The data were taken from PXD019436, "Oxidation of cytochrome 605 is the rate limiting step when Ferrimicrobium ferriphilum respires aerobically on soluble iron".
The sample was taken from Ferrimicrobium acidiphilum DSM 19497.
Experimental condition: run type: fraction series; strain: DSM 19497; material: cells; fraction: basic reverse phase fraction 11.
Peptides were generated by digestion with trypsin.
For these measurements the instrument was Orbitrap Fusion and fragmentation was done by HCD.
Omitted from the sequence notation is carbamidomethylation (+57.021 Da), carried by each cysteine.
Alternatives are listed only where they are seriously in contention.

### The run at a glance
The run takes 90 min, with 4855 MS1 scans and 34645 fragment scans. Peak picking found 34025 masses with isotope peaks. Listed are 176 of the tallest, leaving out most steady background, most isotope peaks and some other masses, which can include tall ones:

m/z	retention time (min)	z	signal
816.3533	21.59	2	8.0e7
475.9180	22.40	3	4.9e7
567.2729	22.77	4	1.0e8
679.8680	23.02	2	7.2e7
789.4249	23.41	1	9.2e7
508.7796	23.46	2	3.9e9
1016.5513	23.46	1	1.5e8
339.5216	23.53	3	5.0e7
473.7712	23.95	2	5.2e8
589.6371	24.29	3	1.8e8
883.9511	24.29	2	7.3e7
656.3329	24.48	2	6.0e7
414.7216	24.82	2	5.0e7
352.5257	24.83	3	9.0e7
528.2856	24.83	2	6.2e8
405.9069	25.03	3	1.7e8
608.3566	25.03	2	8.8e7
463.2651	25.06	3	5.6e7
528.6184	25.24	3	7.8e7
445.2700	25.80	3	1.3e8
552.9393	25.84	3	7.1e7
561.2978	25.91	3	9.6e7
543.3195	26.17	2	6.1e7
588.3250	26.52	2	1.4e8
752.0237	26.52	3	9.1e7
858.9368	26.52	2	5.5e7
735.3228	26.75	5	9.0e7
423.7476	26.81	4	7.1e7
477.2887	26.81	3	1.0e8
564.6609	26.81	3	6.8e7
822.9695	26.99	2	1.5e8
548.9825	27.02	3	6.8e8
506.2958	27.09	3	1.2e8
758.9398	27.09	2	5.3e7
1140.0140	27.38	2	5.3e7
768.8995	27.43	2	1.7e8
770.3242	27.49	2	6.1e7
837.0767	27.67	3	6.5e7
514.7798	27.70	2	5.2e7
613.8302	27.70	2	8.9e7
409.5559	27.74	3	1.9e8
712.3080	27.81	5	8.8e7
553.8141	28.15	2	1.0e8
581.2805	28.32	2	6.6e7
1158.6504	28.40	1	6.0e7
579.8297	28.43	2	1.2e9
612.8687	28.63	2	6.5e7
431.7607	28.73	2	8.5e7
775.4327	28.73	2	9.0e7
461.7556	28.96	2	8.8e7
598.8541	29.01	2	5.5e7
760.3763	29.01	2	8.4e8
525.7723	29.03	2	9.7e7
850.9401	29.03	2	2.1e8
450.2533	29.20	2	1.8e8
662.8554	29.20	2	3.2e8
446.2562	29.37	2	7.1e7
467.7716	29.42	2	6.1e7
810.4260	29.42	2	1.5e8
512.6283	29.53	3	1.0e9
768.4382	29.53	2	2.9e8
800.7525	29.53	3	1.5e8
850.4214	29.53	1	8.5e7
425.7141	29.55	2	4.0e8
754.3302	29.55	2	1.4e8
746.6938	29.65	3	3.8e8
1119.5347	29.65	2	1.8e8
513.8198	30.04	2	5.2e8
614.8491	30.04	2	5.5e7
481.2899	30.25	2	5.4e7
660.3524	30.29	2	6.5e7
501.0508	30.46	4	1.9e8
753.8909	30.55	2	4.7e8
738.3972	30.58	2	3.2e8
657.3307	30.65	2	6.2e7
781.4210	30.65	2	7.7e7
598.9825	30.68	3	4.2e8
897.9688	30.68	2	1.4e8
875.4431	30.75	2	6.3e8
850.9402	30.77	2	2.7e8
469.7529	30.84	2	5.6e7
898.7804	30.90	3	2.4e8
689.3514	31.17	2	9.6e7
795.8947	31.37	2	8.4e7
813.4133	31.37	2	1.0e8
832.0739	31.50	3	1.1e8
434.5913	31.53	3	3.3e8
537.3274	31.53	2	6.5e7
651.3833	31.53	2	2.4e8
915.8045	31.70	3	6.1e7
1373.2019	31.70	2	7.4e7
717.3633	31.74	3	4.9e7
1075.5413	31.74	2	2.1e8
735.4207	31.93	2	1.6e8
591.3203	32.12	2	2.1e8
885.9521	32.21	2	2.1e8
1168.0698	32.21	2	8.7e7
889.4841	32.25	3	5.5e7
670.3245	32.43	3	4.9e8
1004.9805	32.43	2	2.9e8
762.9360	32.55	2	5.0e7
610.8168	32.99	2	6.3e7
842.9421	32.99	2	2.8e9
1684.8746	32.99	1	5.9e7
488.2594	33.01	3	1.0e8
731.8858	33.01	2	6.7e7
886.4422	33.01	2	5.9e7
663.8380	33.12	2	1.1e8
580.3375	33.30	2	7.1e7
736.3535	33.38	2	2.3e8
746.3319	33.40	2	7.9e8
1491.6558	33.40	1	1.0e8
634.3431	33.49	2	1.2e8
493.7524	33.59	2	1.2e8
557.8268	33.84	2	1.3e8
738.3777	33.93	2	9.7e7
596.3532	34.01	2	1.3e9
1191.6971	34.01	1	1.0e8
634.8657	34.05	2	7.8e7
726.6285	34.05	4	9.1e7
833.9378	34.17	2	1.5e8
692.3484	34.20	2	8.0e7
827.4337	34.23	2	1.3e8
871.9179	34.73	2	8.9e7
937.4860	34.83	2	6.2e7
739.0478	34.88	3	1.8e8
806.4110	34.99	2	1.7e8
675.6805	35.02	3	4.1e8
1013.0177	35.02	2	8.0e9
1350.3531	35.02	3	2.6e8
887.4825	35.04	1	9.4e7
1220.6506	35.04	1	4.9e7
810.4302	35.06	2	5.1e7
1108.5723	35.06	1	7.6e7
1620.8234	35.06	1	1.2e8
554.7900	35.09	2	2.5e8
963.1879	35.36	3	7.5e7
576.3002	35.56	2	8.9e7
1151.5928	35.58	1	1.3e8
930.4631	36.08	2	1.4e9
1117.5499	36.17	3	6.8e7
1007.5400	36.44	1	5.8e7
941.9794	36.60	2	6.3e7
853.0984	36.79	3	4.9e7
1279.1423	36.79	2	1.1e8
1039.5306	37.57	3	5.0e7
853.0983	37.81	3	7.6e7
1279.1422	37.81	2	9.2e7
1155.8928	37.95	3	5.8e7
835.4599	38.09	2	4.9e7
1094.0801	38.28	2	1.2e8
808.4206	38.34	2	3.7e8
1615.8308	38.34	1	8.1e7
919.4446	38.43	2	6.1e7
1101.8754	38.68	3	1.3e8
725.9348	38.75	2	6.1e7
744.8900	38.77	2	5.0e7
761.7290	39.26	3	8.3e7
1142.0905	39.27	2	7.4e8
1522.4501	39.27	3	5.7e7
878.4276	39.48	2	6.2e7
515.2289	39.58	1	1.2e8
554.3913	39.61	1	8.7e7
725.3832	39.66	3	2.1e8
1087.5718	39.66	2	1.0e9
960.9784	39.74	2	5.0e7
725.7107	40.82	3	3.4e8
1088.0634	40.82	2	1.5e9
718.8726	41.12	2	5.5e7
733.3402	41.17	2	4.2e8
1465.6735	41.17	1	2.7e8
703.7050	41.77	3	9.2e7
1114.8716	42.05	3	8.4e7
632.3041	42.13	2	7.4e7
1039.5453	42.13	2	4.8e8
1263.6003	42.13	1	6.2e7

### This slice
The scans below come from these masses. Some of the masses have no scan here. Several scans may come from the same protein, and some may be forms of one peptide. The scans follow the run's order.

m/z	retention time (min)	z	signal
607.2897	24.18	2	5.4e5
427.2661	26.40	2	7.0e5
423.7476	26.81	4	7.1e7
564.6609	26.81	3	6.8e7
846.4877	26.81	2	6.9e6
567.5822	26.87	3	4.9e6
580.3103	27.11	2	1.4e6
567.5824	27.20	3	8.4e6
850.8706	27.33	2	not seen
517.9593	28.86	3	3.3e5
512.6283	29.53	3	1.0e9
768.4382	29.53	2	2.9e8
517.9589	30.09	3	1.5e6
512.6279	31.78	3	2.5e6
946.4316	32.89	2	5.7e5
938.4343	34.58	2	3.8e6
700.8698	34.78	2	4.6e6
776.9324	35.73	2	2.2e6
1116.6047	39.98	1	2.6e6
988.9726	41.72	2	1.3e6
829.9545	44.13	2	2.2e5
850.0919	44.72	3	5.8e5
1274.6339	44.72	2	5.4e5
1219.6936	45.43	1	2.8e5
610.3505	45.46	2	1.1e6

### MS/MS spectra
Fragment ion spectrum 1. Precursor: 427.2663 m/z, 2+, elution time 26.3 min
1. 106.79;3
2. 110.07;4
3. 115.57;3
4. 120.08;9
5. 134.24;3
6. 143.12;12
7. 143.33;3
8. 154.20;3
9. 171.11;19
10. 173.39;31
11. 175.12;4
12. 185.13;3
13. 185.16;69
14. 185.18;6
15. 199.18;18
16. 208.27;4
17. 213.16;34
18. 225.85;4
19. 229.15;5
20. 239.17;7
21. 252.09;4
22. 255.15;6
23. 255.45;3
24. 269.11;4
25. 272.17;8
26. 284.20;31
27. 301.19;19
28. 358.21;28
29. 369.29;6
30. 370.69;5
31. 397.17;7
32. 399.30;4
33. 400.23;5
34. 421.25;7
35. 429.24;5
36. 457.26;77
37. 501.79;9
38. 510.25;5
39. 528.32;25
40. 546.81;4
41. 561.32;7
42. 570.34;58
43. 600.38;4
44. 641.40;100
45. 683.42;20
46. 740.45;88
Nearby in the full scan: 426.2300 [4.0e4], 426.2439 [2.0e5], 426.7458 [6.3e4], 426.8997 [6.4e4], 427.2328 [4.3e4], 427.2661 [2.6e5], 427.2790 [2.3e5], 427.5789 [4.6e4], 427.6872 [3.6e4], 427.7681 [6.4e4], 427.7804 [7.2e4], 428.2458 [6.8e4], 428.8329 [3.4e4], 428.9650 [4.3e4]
Interpreted peaks: 175.12: y1, 272.17: y2, 400.23: y3, 457.26: y4, 570.34: y5, 683.42: y6, 740.45: y7, 171.11: b2, 284.20: b3, 255.15: y2-NH3, 143.12: a2
Candidate sequences:
  IGLLGQPR - 0.99

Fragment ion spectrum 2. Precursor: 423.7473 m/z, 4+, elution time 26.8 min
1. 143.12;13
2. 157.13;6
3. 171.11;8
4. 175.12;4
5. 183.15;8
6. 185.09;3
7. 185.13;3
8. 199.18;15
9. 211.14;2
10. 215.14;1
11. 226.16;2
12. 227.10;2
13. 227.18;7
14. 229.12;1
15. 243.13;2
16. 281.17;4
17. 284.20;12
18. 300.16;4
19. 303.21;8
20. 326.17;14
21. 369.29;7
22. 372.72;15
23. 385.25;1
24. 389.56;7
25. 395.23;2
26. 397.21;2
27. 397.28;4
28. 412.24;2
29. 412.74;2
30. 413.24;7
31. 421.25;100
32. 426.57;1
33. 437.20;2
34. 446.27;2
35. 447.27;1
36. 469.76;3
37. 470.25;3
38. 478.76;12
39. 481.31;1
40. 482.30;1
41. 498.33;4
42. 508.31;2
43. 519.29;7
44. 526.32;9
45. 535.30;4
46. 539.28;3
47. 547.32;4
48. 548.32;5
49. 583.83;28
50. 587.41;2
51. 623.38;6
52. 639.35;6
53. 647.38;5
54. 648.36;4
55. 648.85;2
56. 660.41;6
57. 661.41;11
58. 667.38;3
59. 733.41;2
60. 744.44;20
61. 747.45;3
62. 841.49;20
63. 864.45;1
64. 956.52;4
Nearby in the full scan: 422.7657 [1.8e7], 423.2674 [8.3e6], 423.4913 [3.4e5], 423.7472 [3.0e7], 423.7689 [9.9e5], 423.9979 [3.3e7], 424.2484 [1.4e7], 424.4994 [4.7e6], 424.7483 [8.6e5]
Interpreted peaks: 175.12: y1, 303.21: y2, 519.29: y4, 647.38: y5, 744.44: y6, 372.72: y6^2+, 841.49: y7, 421.25: y7^2+, 281.17: y7^3+, 956.52: y8, 478.76: y8^2+, 535.30: y9^2+, 583.83: y10^2+, 389.56: y10^3+, 733.41: y13^2+, 227.18: b2, 284.20: b3, 397.28: b4, 526.32: b5, 623.38: b6, 412.24: y7-H2O^2+, 412.74: y7-NH3^2+, 469.76: y8-H2O^2+, 470.25: y8-NH3^2+, 639.35: y11-H2O^2+, 508.31: b5-H2O, 199.18: a2, 369.29: a4, 498.33: a5, 143.12: int LG-CO, 171.11: int LG, 183.15: int PI-CO, 211.14: int PI, 215.14: int LE-CO, 226.16: int PK, 227.10: int EP, 229.12: int ID, 243.13: int LE, 300.16: int GLE, 326.17: int PID, 397.21: int GLEP, 413.24: int LGLE, 539.28: int PPKSE, 667.38: int PPKSEK
Candidate sequences:
  LLGLEPIDPPKSEKR - 0.99

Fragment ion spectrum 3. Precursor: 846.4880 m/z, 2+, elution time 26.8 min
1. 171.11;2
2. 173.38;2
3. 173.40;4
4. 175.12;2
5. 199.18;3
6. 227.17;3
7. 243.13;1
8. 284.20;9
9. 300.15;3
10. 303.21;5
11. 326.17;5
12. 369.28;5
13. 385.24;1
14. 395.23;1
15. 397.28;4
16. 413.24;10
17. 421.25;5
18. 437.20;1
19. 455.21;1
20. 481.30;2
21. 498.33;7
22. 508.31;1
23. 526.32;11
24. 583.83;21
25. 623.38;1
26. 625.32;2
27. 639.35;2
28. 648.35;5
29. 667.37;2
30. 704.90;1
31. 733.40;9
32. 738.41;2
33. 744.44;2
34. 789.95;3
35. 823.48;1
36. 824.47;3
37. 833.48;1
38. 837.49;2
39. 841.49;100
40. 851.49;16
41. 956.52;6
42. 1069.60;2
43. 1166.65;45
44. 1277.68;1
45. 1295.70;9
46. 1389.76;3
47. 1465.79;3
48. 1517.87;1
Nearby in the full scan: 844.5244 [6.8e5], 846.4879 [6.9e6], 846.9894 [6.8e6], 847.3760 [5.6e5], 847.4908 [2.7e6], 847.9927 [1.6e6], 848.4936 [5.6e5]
The same neutral mass as scan 2, at another charge and at about the same time. Shared peaks include scan 2's y1, y2, y6, y7, y7^2+, y8, y10^2+ and y13^2+.
Interpreted peaks: 175.12: y1, 303.21: y2, 744.44: y6, 841.49: y7, 421.25: y7^2+, 956.52: y8, 1069.60: y9, 1166.65: y10, 583.83: y10^2+, 1295.70: y11, 648.35: y11^2+, 704.90: y12^2+, 1465.79: y13, 733.40: y13^2+, 789.95: y14^2+, 227.17: b2, 284.20: b3, 397.28: b4, 526.32: b5, 623.38: b6, 851.49: b8, 1389.76: b13, 1517.87: b14, 823.48: y7-H2O, 824.47: y7-NH3, 1277.68: y11-H2O, 639.35: y11-H2O^2+, 508.31: b5-H2O, 833.48: b8-H2O, 199.18: a2, 369.28: a4, 498.33: a5, 837.49: prec-H2O^2+, 171.11: int LG, 243.13: int LE, 300.15: int GLE, 326.17: int PID, 413.24: int LGLE, 455.21: int EPID, 667.37: int PPKSEK
Candidate sequences:
  LLGLEPIDPPKSEKR - 0.99

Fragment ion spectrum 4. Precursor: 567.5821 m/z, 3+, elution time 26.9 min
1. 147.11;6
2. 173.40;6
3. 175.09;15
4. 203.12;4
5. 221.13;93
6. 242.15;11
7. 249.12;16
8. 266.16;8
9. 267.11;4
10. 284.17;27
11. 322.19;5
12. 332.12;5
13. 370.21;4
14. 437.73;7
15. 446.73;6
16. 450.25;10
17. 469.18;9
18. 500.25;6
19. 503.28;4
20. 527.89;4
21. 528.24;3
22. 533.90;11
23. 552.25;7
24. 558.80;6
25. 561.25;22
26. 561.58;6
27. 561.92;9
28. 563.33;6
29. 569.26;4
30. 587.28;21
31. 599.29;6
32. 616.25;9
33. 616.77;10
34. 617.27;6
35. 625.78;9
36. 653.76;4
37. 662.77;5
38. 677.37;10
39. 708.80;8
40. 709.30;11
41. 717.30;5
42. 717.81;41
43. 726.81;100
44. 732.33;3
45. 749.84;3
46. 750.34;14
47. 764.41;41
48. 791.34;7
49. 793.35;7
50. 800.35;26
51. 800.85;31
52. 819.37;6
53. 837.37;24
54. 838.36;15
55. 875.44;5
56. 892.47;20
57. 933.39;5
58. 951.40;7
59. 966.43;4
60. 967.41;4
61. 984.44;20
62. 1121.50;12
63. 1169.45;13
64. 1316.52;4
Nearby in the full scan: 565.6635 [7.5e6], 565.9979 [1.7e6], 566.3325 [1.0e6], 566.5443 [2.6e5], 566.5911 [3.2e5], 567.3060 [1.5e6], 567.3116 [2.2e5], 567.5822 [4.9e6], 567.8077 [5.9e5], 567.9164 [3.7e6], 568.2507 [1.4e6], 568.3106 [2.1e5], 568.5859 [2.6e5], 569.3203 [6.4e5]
Interpreted peaks: 147.11: y1, 284.17: y2, 500.25: y4, 587.28: y5, 750.34: y6, 837.37: y7, 984.44: y8, 1121.50: y9, 561.25: y9^2+, 625.78: y10^2+, 726.81: y11^2+, 800.35: y12^2+, 533.90: y12^3+, 249.12: b2, 717.30: b5, 951.40: b7, 266.16: y2-H2O, 569.26: y5-H2O, 732.33: y6-H2O, 819.37: y7-H2O, 966.43: y8-H2O, 967.41: y8-NH3, 552.25: y9-H2O^2+, 616.77: y10-H2O^2+, 617.27: y10-NH3^2+, 717.81: y11-H2O^2+, 791.34: y12-H2O^2+, 933.39: b7-H2O, 221.13: a2, 561.58: prec-H2O^3+, 267.11: int EH, 332.12: int W[Oxidation]E, 469.18: int W[Oxidation]EH, 616.25: int FW[Oxidation]EH, 561.92: prec-H2O^3+ 13C, 800.85: y12^2+ 13C
Candidate sequences:
  TFW[Oxidation]EHFSYSTDHK - 0.90

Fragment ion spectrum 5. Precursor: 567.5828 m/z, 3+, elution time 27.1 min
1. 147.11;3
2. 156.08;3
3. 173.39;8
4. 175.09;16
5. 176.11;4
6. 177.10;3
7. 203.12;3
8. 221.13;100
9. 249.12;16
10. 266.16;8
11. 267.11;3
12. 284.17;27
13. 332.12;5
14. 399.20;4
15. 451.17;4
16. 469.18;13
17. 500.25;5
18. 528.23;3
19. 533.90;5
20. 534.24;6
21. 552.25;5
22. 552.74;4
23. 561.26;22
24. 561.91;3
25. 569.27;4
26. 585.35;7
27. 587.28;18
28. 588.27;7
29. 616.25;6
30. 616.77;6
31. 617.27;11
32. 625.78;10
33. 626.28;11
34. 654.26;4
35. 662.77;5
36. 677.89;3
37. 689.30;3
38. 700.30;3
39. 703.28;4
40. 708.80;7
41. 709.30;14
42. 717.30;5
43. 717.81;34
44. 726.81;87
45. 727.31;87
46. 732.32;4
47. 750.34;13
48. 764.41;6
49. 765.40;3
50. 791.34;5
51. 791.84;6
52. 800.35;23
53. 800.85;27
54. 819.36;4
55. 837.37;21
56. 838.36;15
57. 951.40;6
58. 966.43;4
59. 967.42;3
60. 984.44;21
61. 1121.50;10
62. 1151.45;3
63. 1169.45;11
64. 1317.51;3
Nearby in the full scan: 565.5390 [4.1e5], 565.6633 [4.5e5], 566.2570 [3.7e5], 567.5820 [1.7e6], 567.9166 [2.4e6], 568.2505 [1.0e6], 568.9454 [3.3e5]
The same precursor as scan 4 and at about the same time. Shared peaks include that scan's y7, y8, y9, y9^2+, y10^2+, y11^2+, y12^2+ and y12^3+.
Interpreted peaks: 147.11: y1, 284.17: y2, 399.20: y3, 500.25: y4, 587.28: y5, 750.34: y6, 837.37: y7, 984.44: y8, 1121.50: y9, 561.26: y9^2+, 625.78: y10^2+, 726.81: y11^2+, 800.35: y12^2+, 533.90: y12^3+, 249.12: b2, 717.30: b5, 951.40: b7, 266.16: y2-H2O, 569.27: y5-H2O, 819.36: y7-H2O, 966.43: y8-H2O, 967.42: y8-NH3, 552.25: y9-H2O^2+, 552.74: y9-NH3^2+, 616.77: y10-H2O^2+, 617.27: y10-NH3^2+, 717.81: y11-H2O^2+, 791.34: y12-H2O^2+, 791.84: y12-NH3^2+, 221.13: a2, 689.30: a5, 561.91: prec-NH3^3+, 267.11: int EH, 332.12: int W[Oxidation]E, 451.17: int W[Oxidation]EH-H2O, 469.18: int W[Oxidation]EH, 616.25: int FW[Oxidation]EH, 534.24: y12^3+ 13C, 626.28: y10^2+ 13C, 727.31: y11^2+ 13C, 800.85: y12^2+ 13C
Candidate sequences:
  TFW[Oxidation]EHFSYSTDHK - 0.90

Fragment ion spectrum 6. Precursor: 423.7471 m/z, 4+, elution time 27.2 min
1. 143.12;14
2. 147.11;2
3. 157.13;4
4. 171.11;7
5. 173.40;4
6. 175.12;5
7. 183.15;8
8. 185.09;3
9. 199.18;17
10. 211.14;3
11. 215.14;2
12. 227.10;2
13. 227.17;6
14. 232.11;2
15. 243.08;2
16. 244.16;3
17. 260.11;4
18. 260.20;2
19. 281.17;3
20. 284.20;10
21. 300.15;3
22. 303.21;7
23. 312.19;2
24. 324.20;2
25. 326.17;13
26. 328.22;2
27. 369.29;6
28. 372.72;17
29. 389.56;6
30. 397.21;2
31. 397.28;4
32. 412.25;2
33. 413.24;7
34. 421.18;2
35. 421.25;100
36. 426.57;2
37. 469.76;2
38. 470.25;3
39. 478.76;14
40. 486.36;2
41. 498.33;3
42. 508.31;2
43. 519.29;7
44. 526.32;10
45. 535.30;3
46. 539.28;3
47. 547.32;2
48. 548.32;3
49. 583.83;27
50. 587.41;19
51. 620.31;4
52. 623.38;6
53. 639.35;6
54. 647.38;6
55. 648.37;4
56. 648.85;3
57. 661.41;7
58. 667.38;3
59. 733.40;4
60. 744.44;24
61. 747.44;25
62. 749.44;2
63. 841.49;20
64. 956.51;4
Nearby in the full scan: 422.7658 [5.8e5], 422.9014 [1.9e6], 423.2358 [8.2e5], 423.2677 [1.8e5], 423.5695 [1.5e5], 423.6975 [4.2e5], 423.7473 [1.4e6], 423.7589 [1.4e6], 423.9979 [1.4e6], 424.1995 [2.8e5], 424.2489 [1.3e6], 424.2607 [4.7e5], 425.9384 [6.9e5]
Same precursor as scan 2 and at about the same time. The peaks in common include that scan's y7, y7^2+, y7^3+, y8, y8^2+, y9^2+, y10^2+ and y10^3+.
Interpreted peaks: 175.12: y1, 303.21: y2, 519.29: y4, 647.38: y5, 324.20: y5^2+, 744.44: y6, 372.72: y6^2+, 841.49: y7, 421.25: y7^2+, 281.17: y7^3+, 956.51: y8, 478.76: y8^2+, 535.30: y9^2+, 583.83: y10^2+, 389.56: y10^3+, 227.17: b2, 284.20: b3, 397.28: b4, 526.32: b5, 623.38: b6, 412.25: y7-H2O^2+, 469.76: y8-H2O^2+, 470.25: y8-NH3^2+, 639.35: y11-H2O^2+, 508.31: b5-H2O, 199.18: a2, 369.29: a4, 498.33: a5, 143.12: int LG-CO, 171.11: int LG, 183.15: int PI-CO, 211.14: int PI, 227.10: int EP, 300.15: int GLE, 326.17: int PID, 397.21: int GLEP, 413.24: int LGLE, 539.28: int PPKSE, 648.37: int PIDPPK, 667.38: int PPKSEK
Candidate sequences:
  LLGLEPIDPPKSEKR - 0.99

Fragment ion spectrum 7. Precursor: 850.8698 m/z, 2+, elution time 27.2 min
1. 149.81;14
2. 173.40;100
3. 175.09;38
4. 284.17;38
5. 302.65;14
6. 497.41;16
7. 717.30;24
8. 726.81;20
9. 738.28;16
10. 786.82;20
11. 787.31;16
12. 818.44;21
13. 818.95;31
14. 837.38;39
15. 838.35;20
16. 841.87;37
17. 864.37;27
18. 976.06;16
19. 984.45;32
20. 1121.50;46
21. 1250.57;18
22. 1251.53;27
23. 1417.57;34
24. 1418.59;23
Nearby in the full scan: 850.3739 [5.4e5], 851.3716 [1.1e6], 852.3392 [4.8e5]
Same neutral mass as scan 4, in a different charge state and at about the same time. Recurring here: that scan's b5, y2, y7, y8, y9 and y11^2+.
Interpreted peaks: 284.17: y2, 837.38: y7, 984.45: y8, 1121.50: y9, 1250.57: y10, 726.81: y11^2+, 717.30: b5, 864.37: b6, 1417.57: b11, 841.87: prec-H2O^2+
Candidate sequences:
  TFW[Oxidation]EHFSYSTDHK - 0.90

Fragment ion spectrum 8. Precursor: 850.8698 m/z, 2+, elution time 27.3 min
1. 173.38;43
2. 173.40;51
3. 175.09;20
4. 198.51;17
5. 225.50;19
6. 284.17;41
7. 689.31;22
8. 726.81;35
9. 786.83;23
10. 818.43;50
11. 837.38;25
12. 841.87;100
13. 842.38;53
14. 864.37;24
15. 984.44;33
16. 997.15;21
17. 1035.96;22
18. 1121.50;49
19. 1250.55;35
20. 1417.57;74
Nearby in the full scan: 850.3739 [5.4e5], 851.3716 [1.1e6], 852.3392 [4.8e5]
Same precursor as scan 7 and at about the same time. Shared peaks include scan 7's b6, b11, y2, y7, y8, y9, y10 and y11^2+.
Interpreted peaks: 284.17: y2, 837.38: y7, 984.44: y8, 1121.50: y9, 1250.55: y10, 726.81: y11^2+, 864.37: b6, 1417.57: b11, 841.87: prec-H2O^2+
Candidate sequences:
  TFW[Oxidation]EHFSYSTDHK - 0.90

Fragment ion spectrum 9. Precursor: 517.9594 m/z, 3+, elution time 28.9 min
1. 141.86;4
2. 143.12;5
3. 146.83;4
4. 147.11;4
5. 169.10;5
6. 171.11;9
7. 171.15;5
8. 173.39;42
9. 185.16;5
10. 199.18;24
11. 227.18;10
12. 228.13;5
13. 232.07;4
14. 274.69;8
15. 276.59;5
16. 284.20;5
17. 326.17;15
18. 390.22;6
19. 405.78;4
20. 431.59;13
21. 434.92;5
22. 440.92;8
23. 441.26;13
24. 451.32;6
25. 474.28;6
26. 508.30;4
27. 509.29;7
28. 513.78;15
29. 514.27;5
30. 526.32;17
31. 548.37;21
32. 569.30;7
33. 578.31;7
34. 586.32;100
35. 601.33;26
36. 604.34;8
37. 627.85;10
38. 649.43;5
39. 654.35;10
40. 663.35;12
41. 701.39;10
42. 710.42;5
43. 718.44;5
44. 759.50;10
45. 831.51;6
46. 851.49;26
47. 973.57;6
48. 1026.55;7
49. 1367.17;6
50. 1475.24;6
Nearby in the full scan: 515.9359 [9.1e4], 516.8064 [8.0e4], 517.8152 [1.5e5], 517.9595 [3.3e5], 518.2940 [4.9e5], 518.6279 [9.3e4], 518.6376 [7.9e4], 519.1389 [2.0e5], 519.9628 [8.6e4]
Interpreted peaks: 147.11: y1, 604.34: y5, 701.39: y6, 1026.55: y9, 513.78: y9^2+, 663.35: y12^2+, 227.18: b2, 284.20: b3, 526.32: b5, 851.49: b8, 586.32: y5-H2O, 569.30: y10-H2O^2+, 654.35: y12-H2O^2+, 199.18: a2, 143.12: int LG-CO, 171.11: int LG, 326.17: int PID
Candidate sequences:
  LLGLEPIDPP[Oxidation]KSEK - 0.35
  anything else - 0.65

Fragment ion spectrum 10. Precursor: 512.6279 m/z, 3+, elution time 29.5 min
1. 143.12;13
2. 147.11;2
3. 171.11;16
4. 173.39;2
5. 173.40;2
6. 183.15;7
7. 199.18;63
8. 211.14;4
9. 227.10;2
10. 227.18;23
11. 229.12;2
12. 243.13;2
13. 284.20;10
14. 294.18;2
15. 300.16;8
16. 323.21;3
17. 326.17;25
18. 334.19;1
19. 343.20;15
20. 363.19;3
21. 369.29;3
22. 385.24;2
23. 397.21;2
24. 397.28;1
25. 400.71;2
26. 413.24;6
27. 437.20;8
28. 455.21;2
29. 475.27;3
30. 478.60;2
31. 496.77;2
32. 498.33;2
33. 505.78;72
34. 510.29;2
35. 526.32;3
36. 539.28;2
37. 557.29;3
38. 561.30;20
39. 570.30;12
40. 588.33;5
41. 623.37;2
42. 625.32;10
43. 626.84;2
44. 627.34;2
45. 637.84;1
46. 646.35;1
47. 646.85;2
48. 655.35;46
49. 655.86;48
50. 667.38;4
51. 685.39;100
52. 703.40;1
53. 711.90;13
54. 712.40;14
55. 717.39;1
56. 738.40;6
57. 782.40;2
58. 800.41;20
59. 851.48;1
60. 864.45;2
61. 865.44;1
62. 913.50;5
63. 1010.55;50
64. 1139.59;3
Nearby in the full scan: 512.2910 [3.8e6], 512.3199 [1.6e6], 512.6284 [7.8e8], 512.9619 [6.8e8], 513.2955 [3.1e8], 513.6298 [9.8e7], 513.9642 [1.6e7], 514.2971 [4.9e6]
Relative to scan 6, this peptide measures about 156.10 Da lighter. Shared peaks include scan 6's b2, b3, b4, b5 and b6. Shifted by that mass, divided by the ion's charge: scan 6's y2 to 147.11 (y1 here), y4 to 363.19 (y3 here), y6 to 588.33 (y5 here), y7 to 685.39 (y6 here), y7^2+ to 343.20 (y6^2+ here).
Interpreted peaks: 147.11: y1, 363.19: y3, 588.33: y5, 685.39: y6, 343.20: y6^2+, 800.41: y7, 400.71: y7^2+, 913.50: y8, 1010.55: y9, 505.78: y9^2+, 1139.59: y10, 570.30: y10^2+, 626.84: y11^2+, 655.35: y12^2+, 711.90: y13^2+, 227.18: b2, 284.20: b3, 397.28: b4, 526.32: b5, 623.37: b6, 851.48: b8, 667.38: y6-H2O, 334.19: y6-H2O^2+, 782.40: y7-H2O, 496.77: y9-H2O^2+, 561.30: y10-H2O^2+, 646.35: y12-H2O^2+, 199.18: a2, 369.29: a4, 498.33: a5, 143.12: int LG-CO, 171.11: int LG, 183.15: int PI-CO, 211.14: int PI, 227.10: int EP, 229.12: int ID, 243.13: int LE, 300.16: int GLE, 323.21: int PPK, 326.17: int PID, 397.21: int GLEP, 413.24: int LGLE, 455.21: int EPID, 539.28: int PPKSE, 627.34: y11^2+ 13C, 655.86: y12^2+ 13C, 712.40: y13^2+ 13C
Candidate sequences:
  LLGLEPIDPPKSEK - 0.99

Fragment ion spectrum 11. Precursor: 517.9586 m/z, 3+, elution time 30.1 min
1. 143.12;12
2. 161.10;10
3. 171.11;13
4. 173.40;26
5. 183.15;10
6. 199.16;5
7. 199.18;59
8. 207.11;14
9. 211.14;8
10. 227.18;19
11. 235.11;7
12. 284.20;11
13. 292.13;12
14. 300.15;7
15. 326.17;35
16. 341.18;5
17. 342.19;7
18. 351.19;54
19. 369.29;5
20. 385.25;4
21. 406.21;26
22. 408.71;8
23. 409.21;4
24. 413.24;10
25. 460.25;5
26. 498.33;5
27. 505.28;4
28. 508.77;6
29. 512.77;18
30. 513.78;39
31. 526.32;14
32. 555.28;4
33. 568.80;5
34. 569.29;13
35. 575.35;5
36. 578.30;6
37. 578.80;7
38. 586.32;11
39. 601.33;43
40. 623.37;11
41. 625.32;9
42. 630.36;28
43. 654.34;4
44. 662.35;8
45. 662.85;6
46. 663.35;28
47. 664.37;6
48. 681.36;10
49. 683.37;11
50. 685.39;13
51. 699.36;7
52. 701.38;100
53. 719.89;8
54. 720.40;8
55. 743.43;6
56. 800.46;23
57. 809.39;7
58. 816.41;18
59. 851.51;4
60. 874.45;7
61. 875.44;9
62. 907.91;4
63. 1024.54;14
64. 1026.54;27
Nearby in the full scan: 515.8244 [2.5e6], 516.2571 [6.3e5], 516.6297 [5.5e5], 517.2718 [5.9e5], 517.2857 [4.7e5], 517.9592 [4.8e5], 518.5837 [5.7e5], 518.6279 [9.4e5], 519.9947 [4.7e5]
Relative to scan 10, this peptide measures about 15.99 Da heavier. The peaks in common include that scan's b2, b3, b5 and b6. Shifted by that mass, divided by the ion's charge: scan 10's y6 to 701.38, y6^2+ to 351.19, y7 to 816.41, y7^2+ to 408.71, y9 to 1026.54.
Interpreted peaks: 701.38: y6, 351.19: y6^2+, 816.41: y7, 408.71: y7^2+, 1026.54: y9, 513.78: y9^2+, 578.30: y10^2+, 663.35: y12^2+, 719.89: y13^2+, 227.18: b2, 284.20: b3, 526.32: b5, 623.37: b6, 586.32: y5-H2O, 683.37: y6-H2O, 342.19: y6-H2O^2+, 569.29: y10-H2O^2+, 654.34: y12-H2O^2+, 199.18: a2, 498.33: a5, 143.12: int LG-CO, 171.11: int LG, 183.15: int PI-CO, 211.14: int PI, 300.15: int GLE, 326.17: int PID, 413.24: int LGLE, 555.28: int PP[Oxidation]KSE, 664.37: int PIDPP[Oxidation]K, 720.40: y13^2+ 13C
Candidate sequences:
  LLGLEPIDPP[Oxidation]KSEK - 0.65
  LLGLEPIDP[Oxidation]PKSEK - 0.05
  anything else - 0.30
The doubt is over which residue is modified.

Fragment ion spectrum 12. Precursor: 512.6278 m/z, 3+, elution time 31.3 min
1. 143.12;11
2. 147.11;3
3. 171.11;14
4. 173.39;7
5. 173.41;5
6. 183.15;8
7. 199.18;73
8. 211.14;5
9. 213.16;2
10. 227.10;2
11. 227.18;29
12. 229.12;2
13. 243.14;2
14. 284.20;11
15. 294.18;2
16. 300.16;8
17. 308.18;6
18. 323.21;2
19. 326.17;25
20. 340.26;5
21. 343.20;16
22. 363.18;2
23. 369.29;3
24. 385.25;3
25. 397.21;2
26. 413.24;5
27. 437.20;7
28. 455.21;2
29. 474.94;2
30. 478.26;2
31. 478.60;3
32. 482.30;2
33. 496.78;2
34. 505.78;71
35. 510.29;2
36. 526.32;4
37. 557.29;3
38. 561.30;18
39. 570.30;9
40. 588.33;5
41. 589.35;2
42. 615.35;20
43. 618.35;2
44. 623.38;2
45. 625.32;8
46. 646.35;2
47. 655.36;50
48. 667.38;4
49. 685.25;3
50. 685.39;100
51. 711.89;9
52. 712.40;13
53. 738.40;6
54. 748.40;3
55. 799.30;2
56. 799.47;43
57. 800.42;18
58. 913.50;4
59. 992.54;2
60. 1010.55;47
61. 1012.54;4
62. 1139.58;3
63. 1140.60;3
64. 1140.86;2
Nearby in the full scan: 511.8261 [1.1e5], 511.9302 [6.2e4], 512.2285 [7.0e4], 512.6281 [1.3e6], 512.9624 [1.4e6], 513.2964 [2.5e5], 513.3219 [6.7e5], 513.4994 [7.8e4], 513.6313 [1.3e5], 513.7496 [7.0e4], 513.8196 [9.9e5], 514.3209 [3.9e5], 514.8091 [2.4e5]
The same precursor as scan 10, but 2 min later. The peaks in common include scan 10's y6^2+, y7, y8, y9, y9^2+, y10^2+, y12^2+ and y13^2+.
Interpreted peaks: 147.11: y1, 363.18: y3, 588.33: y5, 685.39: y6, 343.20: y6^2+, 800.42: y7, 913.50: y8, 1010.55: y9, 505.78: y9^2+, 570.30: y10^2+, 655.36: y12^2+, 711.89: y13^2+, 474.94: y13^3+, 227.18: b2, 284.20: b3, 526.32: b5, 623.38: b6, 667.38: y6-H2O, 992.54: y9-H2O, 496.78: y9-H2O^2+, 561.30: y10-H2O^2+, 646.35: y12-H2O^2+, 199.18: a2, 143.12: int LG-CO, 171.11: int LG, 183.15: int PI-CO, 211.14: int PI, 227.10: int EP, 229.12: int ID, 243.14: int LE, 300.16: int GLE, 323.21: int PPK, 326.17: int PID, 397.21: int GLEP, 413.24: int LGLE, 455.21: int EPID, 712.40: y13^2+ 13C
Candidate sequences:
  LLGLEPIDPPKSEK - 0.99

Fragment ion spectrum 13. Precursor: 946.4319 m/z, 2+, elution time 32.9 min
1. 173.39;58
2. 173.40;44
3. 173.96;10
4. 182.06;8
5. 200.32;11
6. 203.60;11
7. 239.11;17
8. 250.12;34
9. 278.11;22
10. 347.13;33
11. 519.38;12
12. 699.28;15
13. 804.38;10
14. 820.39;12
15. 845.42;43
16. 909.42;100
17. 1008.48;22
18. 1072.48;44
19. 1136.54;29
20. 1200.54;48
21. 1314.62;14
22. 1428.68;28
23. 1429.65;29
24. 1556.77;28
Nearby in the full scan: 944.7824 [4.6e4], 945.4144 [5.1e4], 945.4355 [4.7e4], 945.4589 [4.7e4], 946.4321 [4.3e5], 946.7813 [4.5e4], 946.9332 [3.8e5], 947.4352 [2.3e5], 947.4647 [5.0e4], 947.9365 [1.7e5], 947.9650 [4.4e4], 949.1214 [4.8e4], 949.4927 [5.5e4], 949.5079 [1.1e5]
Interpreted peaks: 699.28: y6, 909.42: y8, 1072.48: y9, 1200.54: y11, 278.11: b2, 820.39: b8, 845.42: y8-CH4SO, 1008.48: y9-CH4SO, 1136.54: y11-CH4SO, 347.13: b3-H2O, 250.12: a2
Candidate sequences:
  NYSVDLGAYPLGSCTM[Oxidation]K - 0.90

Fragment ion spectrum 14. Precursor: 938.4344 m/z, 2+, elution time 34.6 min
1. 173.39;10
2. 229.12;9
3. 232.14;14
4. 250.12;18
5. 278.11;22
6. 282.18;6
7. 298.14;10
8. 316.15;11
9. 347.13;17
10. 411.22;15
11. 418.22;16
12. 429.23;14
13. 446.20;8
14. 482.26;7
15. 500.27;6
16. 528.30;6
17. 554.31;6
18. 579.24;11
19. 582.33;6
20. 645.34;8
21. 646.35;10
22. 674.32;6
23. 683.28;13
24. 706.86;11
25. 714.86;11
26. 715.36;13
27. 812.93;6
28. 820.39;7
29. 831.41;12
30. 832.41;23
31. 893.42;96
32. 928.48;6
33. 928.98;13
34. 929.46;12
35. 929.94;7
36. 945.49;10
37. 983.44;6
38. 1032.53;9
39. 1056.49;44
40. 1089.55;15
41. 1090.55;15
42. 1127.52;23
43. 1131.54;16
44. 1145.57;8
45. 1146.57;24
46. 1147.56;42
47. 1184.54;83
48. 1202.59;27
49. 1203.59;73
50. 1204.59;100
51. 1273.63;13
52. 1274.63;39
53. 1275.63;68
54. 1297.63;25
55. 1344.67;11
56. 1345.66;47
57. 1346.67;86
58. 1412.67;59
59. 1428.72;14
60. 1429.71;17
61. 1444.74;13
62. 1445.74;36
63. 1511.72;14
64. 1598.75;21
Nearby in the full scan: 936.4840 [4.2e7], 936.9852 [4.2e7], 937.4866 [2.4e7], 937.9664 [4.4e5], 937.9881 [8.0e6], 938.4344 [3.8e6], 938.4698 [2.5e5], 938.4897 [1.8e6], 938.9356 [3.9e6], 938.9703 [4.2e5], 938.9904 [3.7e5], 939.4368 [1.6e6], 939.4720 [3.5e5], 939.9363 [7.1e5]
Relative to scan 13, this peptide measures about 16.00 Da lighter. The peaks in common include scan 13's b2 and b8. Shifted by that mass: that scan's y6 to 683.28, y8 to 893.42, y9 to 1056.49, y11 to 1184.54.
Interpreted peaks: 683.28: y6, 893.42: y8, 1056.49: y9, 1127.52: y10, 1184.54: y11, 1297.63: y12, 1511.72: y14, 1598.75: y15, 278.11: b2, 579.24: b5, 820.39: b8, 983.44: b9, 347.13: b3-H2O, 446.20: b4-H2O, 674.32: b6-H2O, 250.12: a2
Candidate sequences:
  NYSVDLGAYPLGSCTMK - 0.99

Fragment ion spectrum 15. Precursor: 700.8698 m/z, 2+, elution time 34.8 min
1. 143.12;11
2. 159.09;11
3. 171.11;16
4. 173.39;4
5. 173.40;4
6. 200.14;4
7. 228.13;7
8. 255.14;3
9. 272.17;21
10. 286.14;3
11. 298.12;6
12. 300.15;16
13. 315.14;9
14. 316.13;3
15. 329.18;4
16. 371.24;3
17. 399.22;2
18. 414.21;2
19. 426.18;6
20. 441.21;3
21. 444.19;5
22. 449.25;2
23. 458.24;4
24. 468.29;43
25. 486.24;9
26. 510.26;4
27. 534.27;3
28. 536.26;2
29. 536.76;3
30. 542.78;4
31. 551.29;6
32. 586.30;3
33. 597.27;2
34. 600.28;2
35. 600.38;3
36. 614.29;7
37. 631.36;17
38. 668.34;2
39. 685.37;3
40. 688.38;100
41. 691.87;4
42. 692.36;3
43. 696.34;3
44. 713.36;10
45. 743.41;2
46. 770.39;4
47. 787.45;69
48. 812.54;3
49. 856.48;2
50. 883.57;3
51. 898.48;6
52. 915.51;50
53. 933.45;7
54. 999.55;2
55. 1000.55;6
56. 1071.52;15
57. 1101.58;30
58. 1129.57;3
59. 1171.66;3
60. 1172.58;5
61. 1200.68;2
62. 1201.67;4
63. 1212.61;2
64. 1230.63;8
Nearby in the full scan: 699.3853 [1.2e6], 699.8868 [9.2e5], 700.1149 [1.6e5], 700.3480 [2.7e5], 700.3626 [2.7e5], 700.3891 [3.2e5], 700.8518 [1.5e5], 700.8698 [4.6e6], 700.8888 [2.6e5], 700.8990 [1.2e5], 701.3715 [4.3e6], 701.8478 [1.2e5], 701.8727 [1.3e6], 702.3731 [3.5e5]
Interpreted peaks: 272.17: y2, 371.24: y3, 468.29: y4, 631.36: y5, 688.38: y6, 787.45: y7, 915.51: y8, 1101.58: y9, 551.29: y9^2+, 1230.63: y10, 171.11: b2, 300.15: b3, 486.24: b4, 614.29: b5, 713.36: b6, 770.39: b7, 933.45: b8, 1129.57: b10, 255.14: y2-NH3, 898.48: y8-NH3, 542.78: y9-NH3^2+, 1212.61: y10-H2O, 597.27: b5-NH3, 696.34: b6-NH3, 143.12: a2, 458.24: a4, 586.30: a5, 685.37: a6, 691.87: prec-H2O^2+, 692.36: prec-NH3^2+, 200.14: int QV-CO, 228.13: int QV, 298.12: int EW-H2O, 315.14: int WQ, 316.13: int EW, 414.21: int WQV, 426.18: int EWQ-H2O, 444.19: int EWQ, 159.09: Imm-W
Candidate sequences:
  GLEWQVGYPVPR - 0.99

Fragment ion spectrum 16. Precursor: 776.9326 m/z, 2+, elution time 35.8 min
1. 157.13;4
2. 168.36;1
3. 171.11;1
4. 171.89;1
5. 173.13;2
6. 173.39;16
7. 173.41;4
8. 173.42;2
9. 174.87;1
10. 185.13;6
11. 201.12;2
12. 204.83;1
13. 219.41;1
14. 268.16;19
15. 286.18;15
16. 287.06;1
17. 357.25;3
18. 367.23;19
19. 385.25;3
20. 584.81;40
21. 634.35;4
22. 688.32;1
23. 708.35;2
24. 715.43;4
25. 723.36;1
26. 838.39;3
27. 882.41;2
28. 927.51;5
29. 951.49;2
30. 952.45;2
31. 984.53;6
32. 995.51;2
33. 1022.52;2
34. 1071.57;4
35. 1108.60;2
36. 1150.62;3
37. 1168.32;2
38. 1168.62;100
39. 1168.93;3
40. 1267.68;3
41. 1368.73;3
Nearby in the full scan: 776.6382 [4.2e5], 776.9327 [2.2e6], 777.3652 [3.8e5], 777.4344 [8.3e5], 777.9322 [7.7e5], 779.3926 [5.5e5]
Interpreted peaks: 715.43: y7, 927.51: y9, 984.53: y10, 1071.57: y11, 1168.62: y12, 584.81: y12^2+, 1267.68: y13, 634.35: y13^2+, 1368.73: y14, 185.13: b2, 286.18: b3, 385.25: b4, 201.12: y2-NH3, 1150.62: y12-H2O, 268.16: b3-H2O, 367.23: b4-H2O, 157.13: a2, 357.25: a4, 171.11: int GL
Candidate sequences:
  AITVPSGPDGLVDLAK - 0.90

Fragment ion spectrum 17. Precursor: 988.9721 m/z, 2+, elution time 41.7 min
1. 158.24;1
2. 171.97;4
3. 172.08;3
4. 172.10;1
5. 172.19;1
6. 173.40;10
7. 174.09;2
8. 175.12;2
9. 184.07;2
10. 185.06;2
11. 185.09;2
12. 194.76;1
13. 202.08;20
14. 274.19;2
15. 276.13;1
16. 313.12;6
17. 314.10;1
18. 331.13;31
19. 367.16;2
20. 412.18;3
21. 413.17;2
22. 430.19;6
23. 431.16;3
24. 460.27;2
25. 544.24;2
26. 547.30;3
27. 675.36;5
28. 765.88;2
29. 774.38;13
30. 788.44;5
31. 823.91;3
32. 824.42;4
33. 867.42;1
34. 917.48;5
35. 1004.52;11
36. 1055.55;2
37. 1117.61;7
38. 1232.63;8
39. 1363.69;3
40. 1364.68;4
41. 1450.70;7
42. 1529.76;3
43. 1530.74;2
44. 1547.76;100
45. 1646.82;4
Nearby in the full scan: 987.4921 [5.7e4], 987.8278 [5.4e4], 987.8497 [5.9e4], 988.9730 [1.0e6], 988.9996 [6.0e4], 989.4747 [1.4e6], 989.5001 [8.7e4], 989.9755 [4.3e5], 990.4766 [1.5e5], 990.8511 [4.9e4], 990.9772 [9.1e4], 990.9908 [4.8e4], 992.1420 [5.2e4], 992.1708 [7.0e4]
Interpreted peaks: 175.12: y1, 274.19: y2, 460.27: y3, 547.30: y4, 675.36: y5, 788.44: y6, 917.48: y7, 1004.52: y8, 1117.61: y9, 1232.63: y10, 1450.70: y12, 1547.76: y13, 774.38: y13^2+, 1646.82: y14, 823.91: y14^2+, 202.08: b2, 331.13: b3, 430.19: b4, 1529.76: y13-H2O, 1530.74: y13-NH3, 765.88: y13-NH3^2+, 184.07: b2-H2O, 185.06: b2-NH3, 313.12: b3-H2O, 314.10: b3-NH3, 412.18: b4-H2O, 413.17: b4-NH3, 174.09: a2, 185.09: int PS, 431.16: int PSMD, 544.24: int PSMDL, 824.42: y14^2+ 13C
Candidate sequences:
  NSEVPSMDLSEIQSWVR - 0.99

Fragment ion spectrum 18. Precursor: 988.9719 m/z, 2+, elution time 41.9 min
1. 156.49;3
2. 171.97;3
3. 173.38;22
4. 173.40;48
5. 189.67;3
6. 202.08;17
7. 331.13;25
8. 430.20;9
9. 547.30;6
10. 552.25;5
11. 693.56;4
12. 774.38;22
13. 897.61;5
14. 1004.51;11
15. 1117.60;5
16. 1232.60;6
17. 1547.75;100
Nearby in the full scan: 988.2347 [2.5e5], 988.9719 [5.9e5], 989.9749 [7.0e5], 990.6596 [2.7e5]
The same precursor as scan 17 and at about the same time. The peaks in common include scan 17's b2, b3, b4, y4, y8, y9, y13 and y13^2+.
Interpreted peaks: 547.30: y4, 1004.51: y8, 1117.60: y9, 1232.60: y10, 1547.75: y13, 774.38: y13^2+, 202.08: b2, 331.13: b3, 430.20: b4
Candidate sequences:
  NSEVPSMDLSEIQSWVR - 0.90

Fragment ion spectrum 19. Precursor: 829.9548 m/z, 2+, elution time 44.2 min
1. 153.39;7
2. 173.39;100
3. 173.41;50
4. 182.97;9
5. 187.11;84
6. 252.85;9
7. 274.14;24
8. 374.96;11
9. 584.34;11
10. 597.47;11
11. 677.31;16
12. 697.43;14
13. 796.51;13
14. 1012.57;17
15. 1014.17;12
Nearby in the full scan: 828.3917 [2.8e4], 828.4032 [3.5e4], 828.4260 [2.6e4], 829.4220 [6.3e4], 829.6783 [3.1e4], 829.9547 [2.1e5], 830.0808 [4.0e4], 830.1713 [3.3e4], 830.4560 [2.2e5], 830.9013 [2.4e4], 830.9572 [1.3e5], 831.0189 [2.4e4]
Interpreted peaks: 187.11: y2, 274.14: y3, 584.34: b7, 697.43: b8, 796.51: b9, 1012.57: b11
Candidate sequences:
  AAGATVLLVTDPYLSPA - 0.90

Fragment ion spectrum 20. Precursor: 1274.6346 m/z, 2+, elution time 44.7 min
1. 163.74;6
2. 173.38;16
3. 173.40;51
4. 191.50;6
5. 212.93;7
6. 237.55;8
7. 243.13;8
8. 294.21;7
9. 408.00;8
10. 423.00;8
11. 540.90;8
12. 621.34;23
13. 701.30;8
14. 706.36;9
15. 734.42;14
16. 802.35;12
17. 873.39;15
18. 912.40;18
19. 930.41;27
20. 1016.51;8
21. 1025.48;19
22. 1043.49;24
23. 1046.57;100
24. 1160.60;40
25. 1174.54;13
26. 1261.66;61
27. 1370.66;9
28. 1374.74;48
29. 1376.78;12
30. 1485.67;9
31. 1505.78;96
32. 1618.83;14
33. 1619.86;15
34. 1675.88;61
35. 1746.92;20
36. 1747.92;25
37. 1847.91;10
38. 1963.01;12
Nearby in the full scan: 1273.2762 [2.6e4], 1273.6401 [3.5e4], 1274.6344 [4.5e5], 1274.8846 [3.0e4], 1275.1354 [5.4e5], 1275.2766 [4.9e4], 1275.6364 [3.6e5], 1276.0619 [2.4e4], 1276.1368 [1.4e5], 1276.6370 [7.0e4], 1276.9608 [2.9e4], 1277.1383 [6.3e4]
Interpreted peaks: 621.34: y5, 734.42: y6, 1046.57: y9, 1160.60: y10, 1261.66: y11, 1374.74: y12, 1505.78: y13, 1618.83: y14, 1675.88: y15, 1746.92: y16, 1963.01: y18, 243.13: b2, 701.30: b6, 802.35: b7, 873.39: b8, 930.41: b9, 1043.49: b10, 1174.54: b11, 912.40: b9-H2O, 1025.48: b10-H2O, 1370.66: b13-H2O, 1485.67: b14-NH3, 1747.92: y16 13C
Candidate sequences:
  ELVDEDTAGIMLTNPNTLGLFER - 0.99

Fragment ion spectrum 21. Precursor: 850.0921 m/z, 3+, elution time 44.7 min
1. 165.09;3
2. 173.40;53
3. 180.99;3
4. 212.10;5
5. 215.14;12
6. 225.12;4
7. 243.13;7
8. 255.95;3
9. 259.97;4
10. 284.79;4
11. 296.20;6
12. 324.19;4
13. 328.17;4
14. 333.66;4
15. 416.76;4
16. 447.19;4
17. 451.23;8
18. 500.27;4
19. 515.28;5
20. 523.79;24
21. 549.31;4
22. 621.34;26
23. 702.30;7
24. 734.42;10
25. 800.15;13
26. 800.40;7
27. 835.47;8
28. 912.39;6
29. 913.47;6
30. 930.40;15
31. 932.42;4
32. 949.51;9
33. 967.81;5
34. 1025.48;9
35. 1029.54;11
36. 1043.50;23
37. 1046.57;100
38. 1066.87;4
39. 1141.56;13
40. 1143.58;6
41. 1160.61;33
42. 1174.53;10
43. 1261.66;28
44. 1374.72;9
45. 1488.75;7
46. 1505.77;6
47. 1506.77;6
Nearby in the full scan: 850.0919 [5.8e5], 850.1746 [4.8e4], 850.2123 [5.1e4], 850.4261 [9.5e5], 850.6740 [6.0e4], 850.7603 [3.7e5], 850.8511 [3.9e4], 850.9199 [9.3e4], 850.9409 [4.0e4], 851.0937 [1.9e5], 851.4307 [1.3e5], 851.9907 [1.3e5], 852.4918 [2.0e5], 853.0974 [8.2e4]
Same neutral mass as scan 20, at another charge and at about the same time. Recurring here: that scan's b9, b10, b11, y5, y6, y9, y10 and y11.
Interpreted peaks: 451.23: y3, 621.34: y5, 734.42: y6, 835.47: y7, 949.51: y8, 1046.57: y9, 523.79: y9^2+, 1160.61: y10, 1261.66: y11, 243.13: b2, 930.40: b9, 1043.50: b10, 1174.53: b11, 1029.54: y9-NH3, 1143.58: y10-NH3, 1488.75: y13-NH3, 225.12: b2-H2O, 324.19: b3-H2O, 912.39: b9-H2O, 1025.48: b10-H2O, 215.14: a2, 212.10: int NP
Candidate sequences:
  ELVDEDTAGIMLTNPNTLGLFER - 0.99

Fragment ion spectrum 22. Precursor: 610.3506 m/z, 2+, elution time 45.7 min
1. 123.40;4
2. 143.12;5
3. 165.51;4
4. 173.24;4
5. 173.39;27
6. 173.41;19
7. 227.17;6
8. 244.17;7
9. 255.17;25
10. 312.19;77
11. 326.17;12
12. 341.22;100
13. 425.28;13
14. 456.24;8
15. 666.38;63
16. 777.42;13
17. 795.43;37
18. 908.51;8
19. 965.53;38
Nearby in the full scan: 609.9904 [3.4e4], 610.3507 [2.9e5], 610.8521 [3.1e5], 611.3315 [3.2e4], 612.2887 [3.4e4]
Interpreted peaks: 244.17: y2, 341.22: y3, 456.24: y4, 666.38: y6, 795.43: y7, 908.51: y8, 965.53: y9, 255.17: b2, 312.19: b3, 425.28: b4, 777.42: y7-H2O, 227.17: a2, 326.17: int PID
Candidate sequences:
  [Formyl]-LLGLEPIDPPK - 0.90

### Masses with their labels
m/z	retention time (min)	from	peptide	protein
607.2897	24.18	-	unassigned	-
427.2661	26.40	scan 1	IGLLGQPR	ctaD2
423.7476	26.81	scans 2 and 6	LLGLEPIDPPKSEKR	ctaD2
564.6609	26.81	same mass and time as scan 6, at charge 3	LLGLEPIDPPKSEKR	ctaD2
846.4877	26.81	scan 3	LLGLEPIDPPKSEKR	ctaD2
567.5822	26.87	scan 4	TFW[Oxidation]EHFSYSTDHK	ctaD2
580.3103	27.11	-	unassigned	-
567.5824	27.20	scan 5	TFW[Oxidation]EHFSYSTDHK	ctaD2
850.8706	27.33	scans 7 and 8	TFW[Oxidation]EHFSYSTDHK	ctaD2
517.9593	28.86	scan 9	LLGLEPIDPP[Oxidation]KSEK (only a guess)	ctaD2, if the peptide is right
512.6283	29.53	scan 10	LLGLEPIDPPKSEK	ctaD2
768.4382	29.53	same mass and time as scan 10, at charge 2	LLGLEPIDPPKSEK	ctaD2
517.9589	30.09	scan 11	LLGLEPIDPP[Oxidation]KSEK (uncertain)	ctaD2, if the peptide is right
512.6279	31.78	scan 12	LLGLEPIDPPKSEK	ctaD2
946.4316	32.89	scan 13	NYSVDLGAYPLGSCTM[Oxidation]K	gcvPB
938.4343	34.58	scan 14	NYSVDLGAYPLGSCTMK	gcvPB
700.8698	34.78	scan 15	GLEWQVGYPVPR	ctaD2
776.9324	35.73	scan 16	AITVPSGPDGLVDLAK	gcvPB
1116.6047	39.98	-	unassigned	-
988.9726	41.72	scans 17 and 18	NSEVPSMDLSEIQSWVR	gcvPB
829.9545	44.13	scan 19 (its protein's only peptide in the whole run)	AAGATVLLVTDPYLSPA	rpiR (rests on one peptide)
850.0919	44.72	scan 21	ELVDEDTAGIMLTNPNTLGLFER	gcvPB
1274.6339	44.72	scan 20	ELVDEDTAGIMLTNPNTLGLFER	gcvPB
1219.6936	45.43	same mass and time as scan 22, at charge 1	[Formyl]-LLGLEPIDPPK	ctaD2
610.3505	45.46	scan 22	[Formyl]-LLGLEPIDPPK	ctaD2

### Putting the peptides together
- Scans 1, 2, 3, 4, 5, 6, 7, 8, 10, 12, 15 and 22: 6 peptides of Cytochrome c oxidase subunit 1 (ctaD2, A0A0D8FS82). These scans cover residues 96-123, 535-542 and 596-607 of its 649 residues. Scans 9 and 11 may belong here too.
- Scans 13, 14, 16, 17, 18, 20 and 21: 4 peptides of glycine dehydrogenase (aminomethyl-transferring) (gcvPB, A0A0D8FXH1). These scans cover residues 42-58, 83-99, 202-217 and 220-242 of its 504 residues.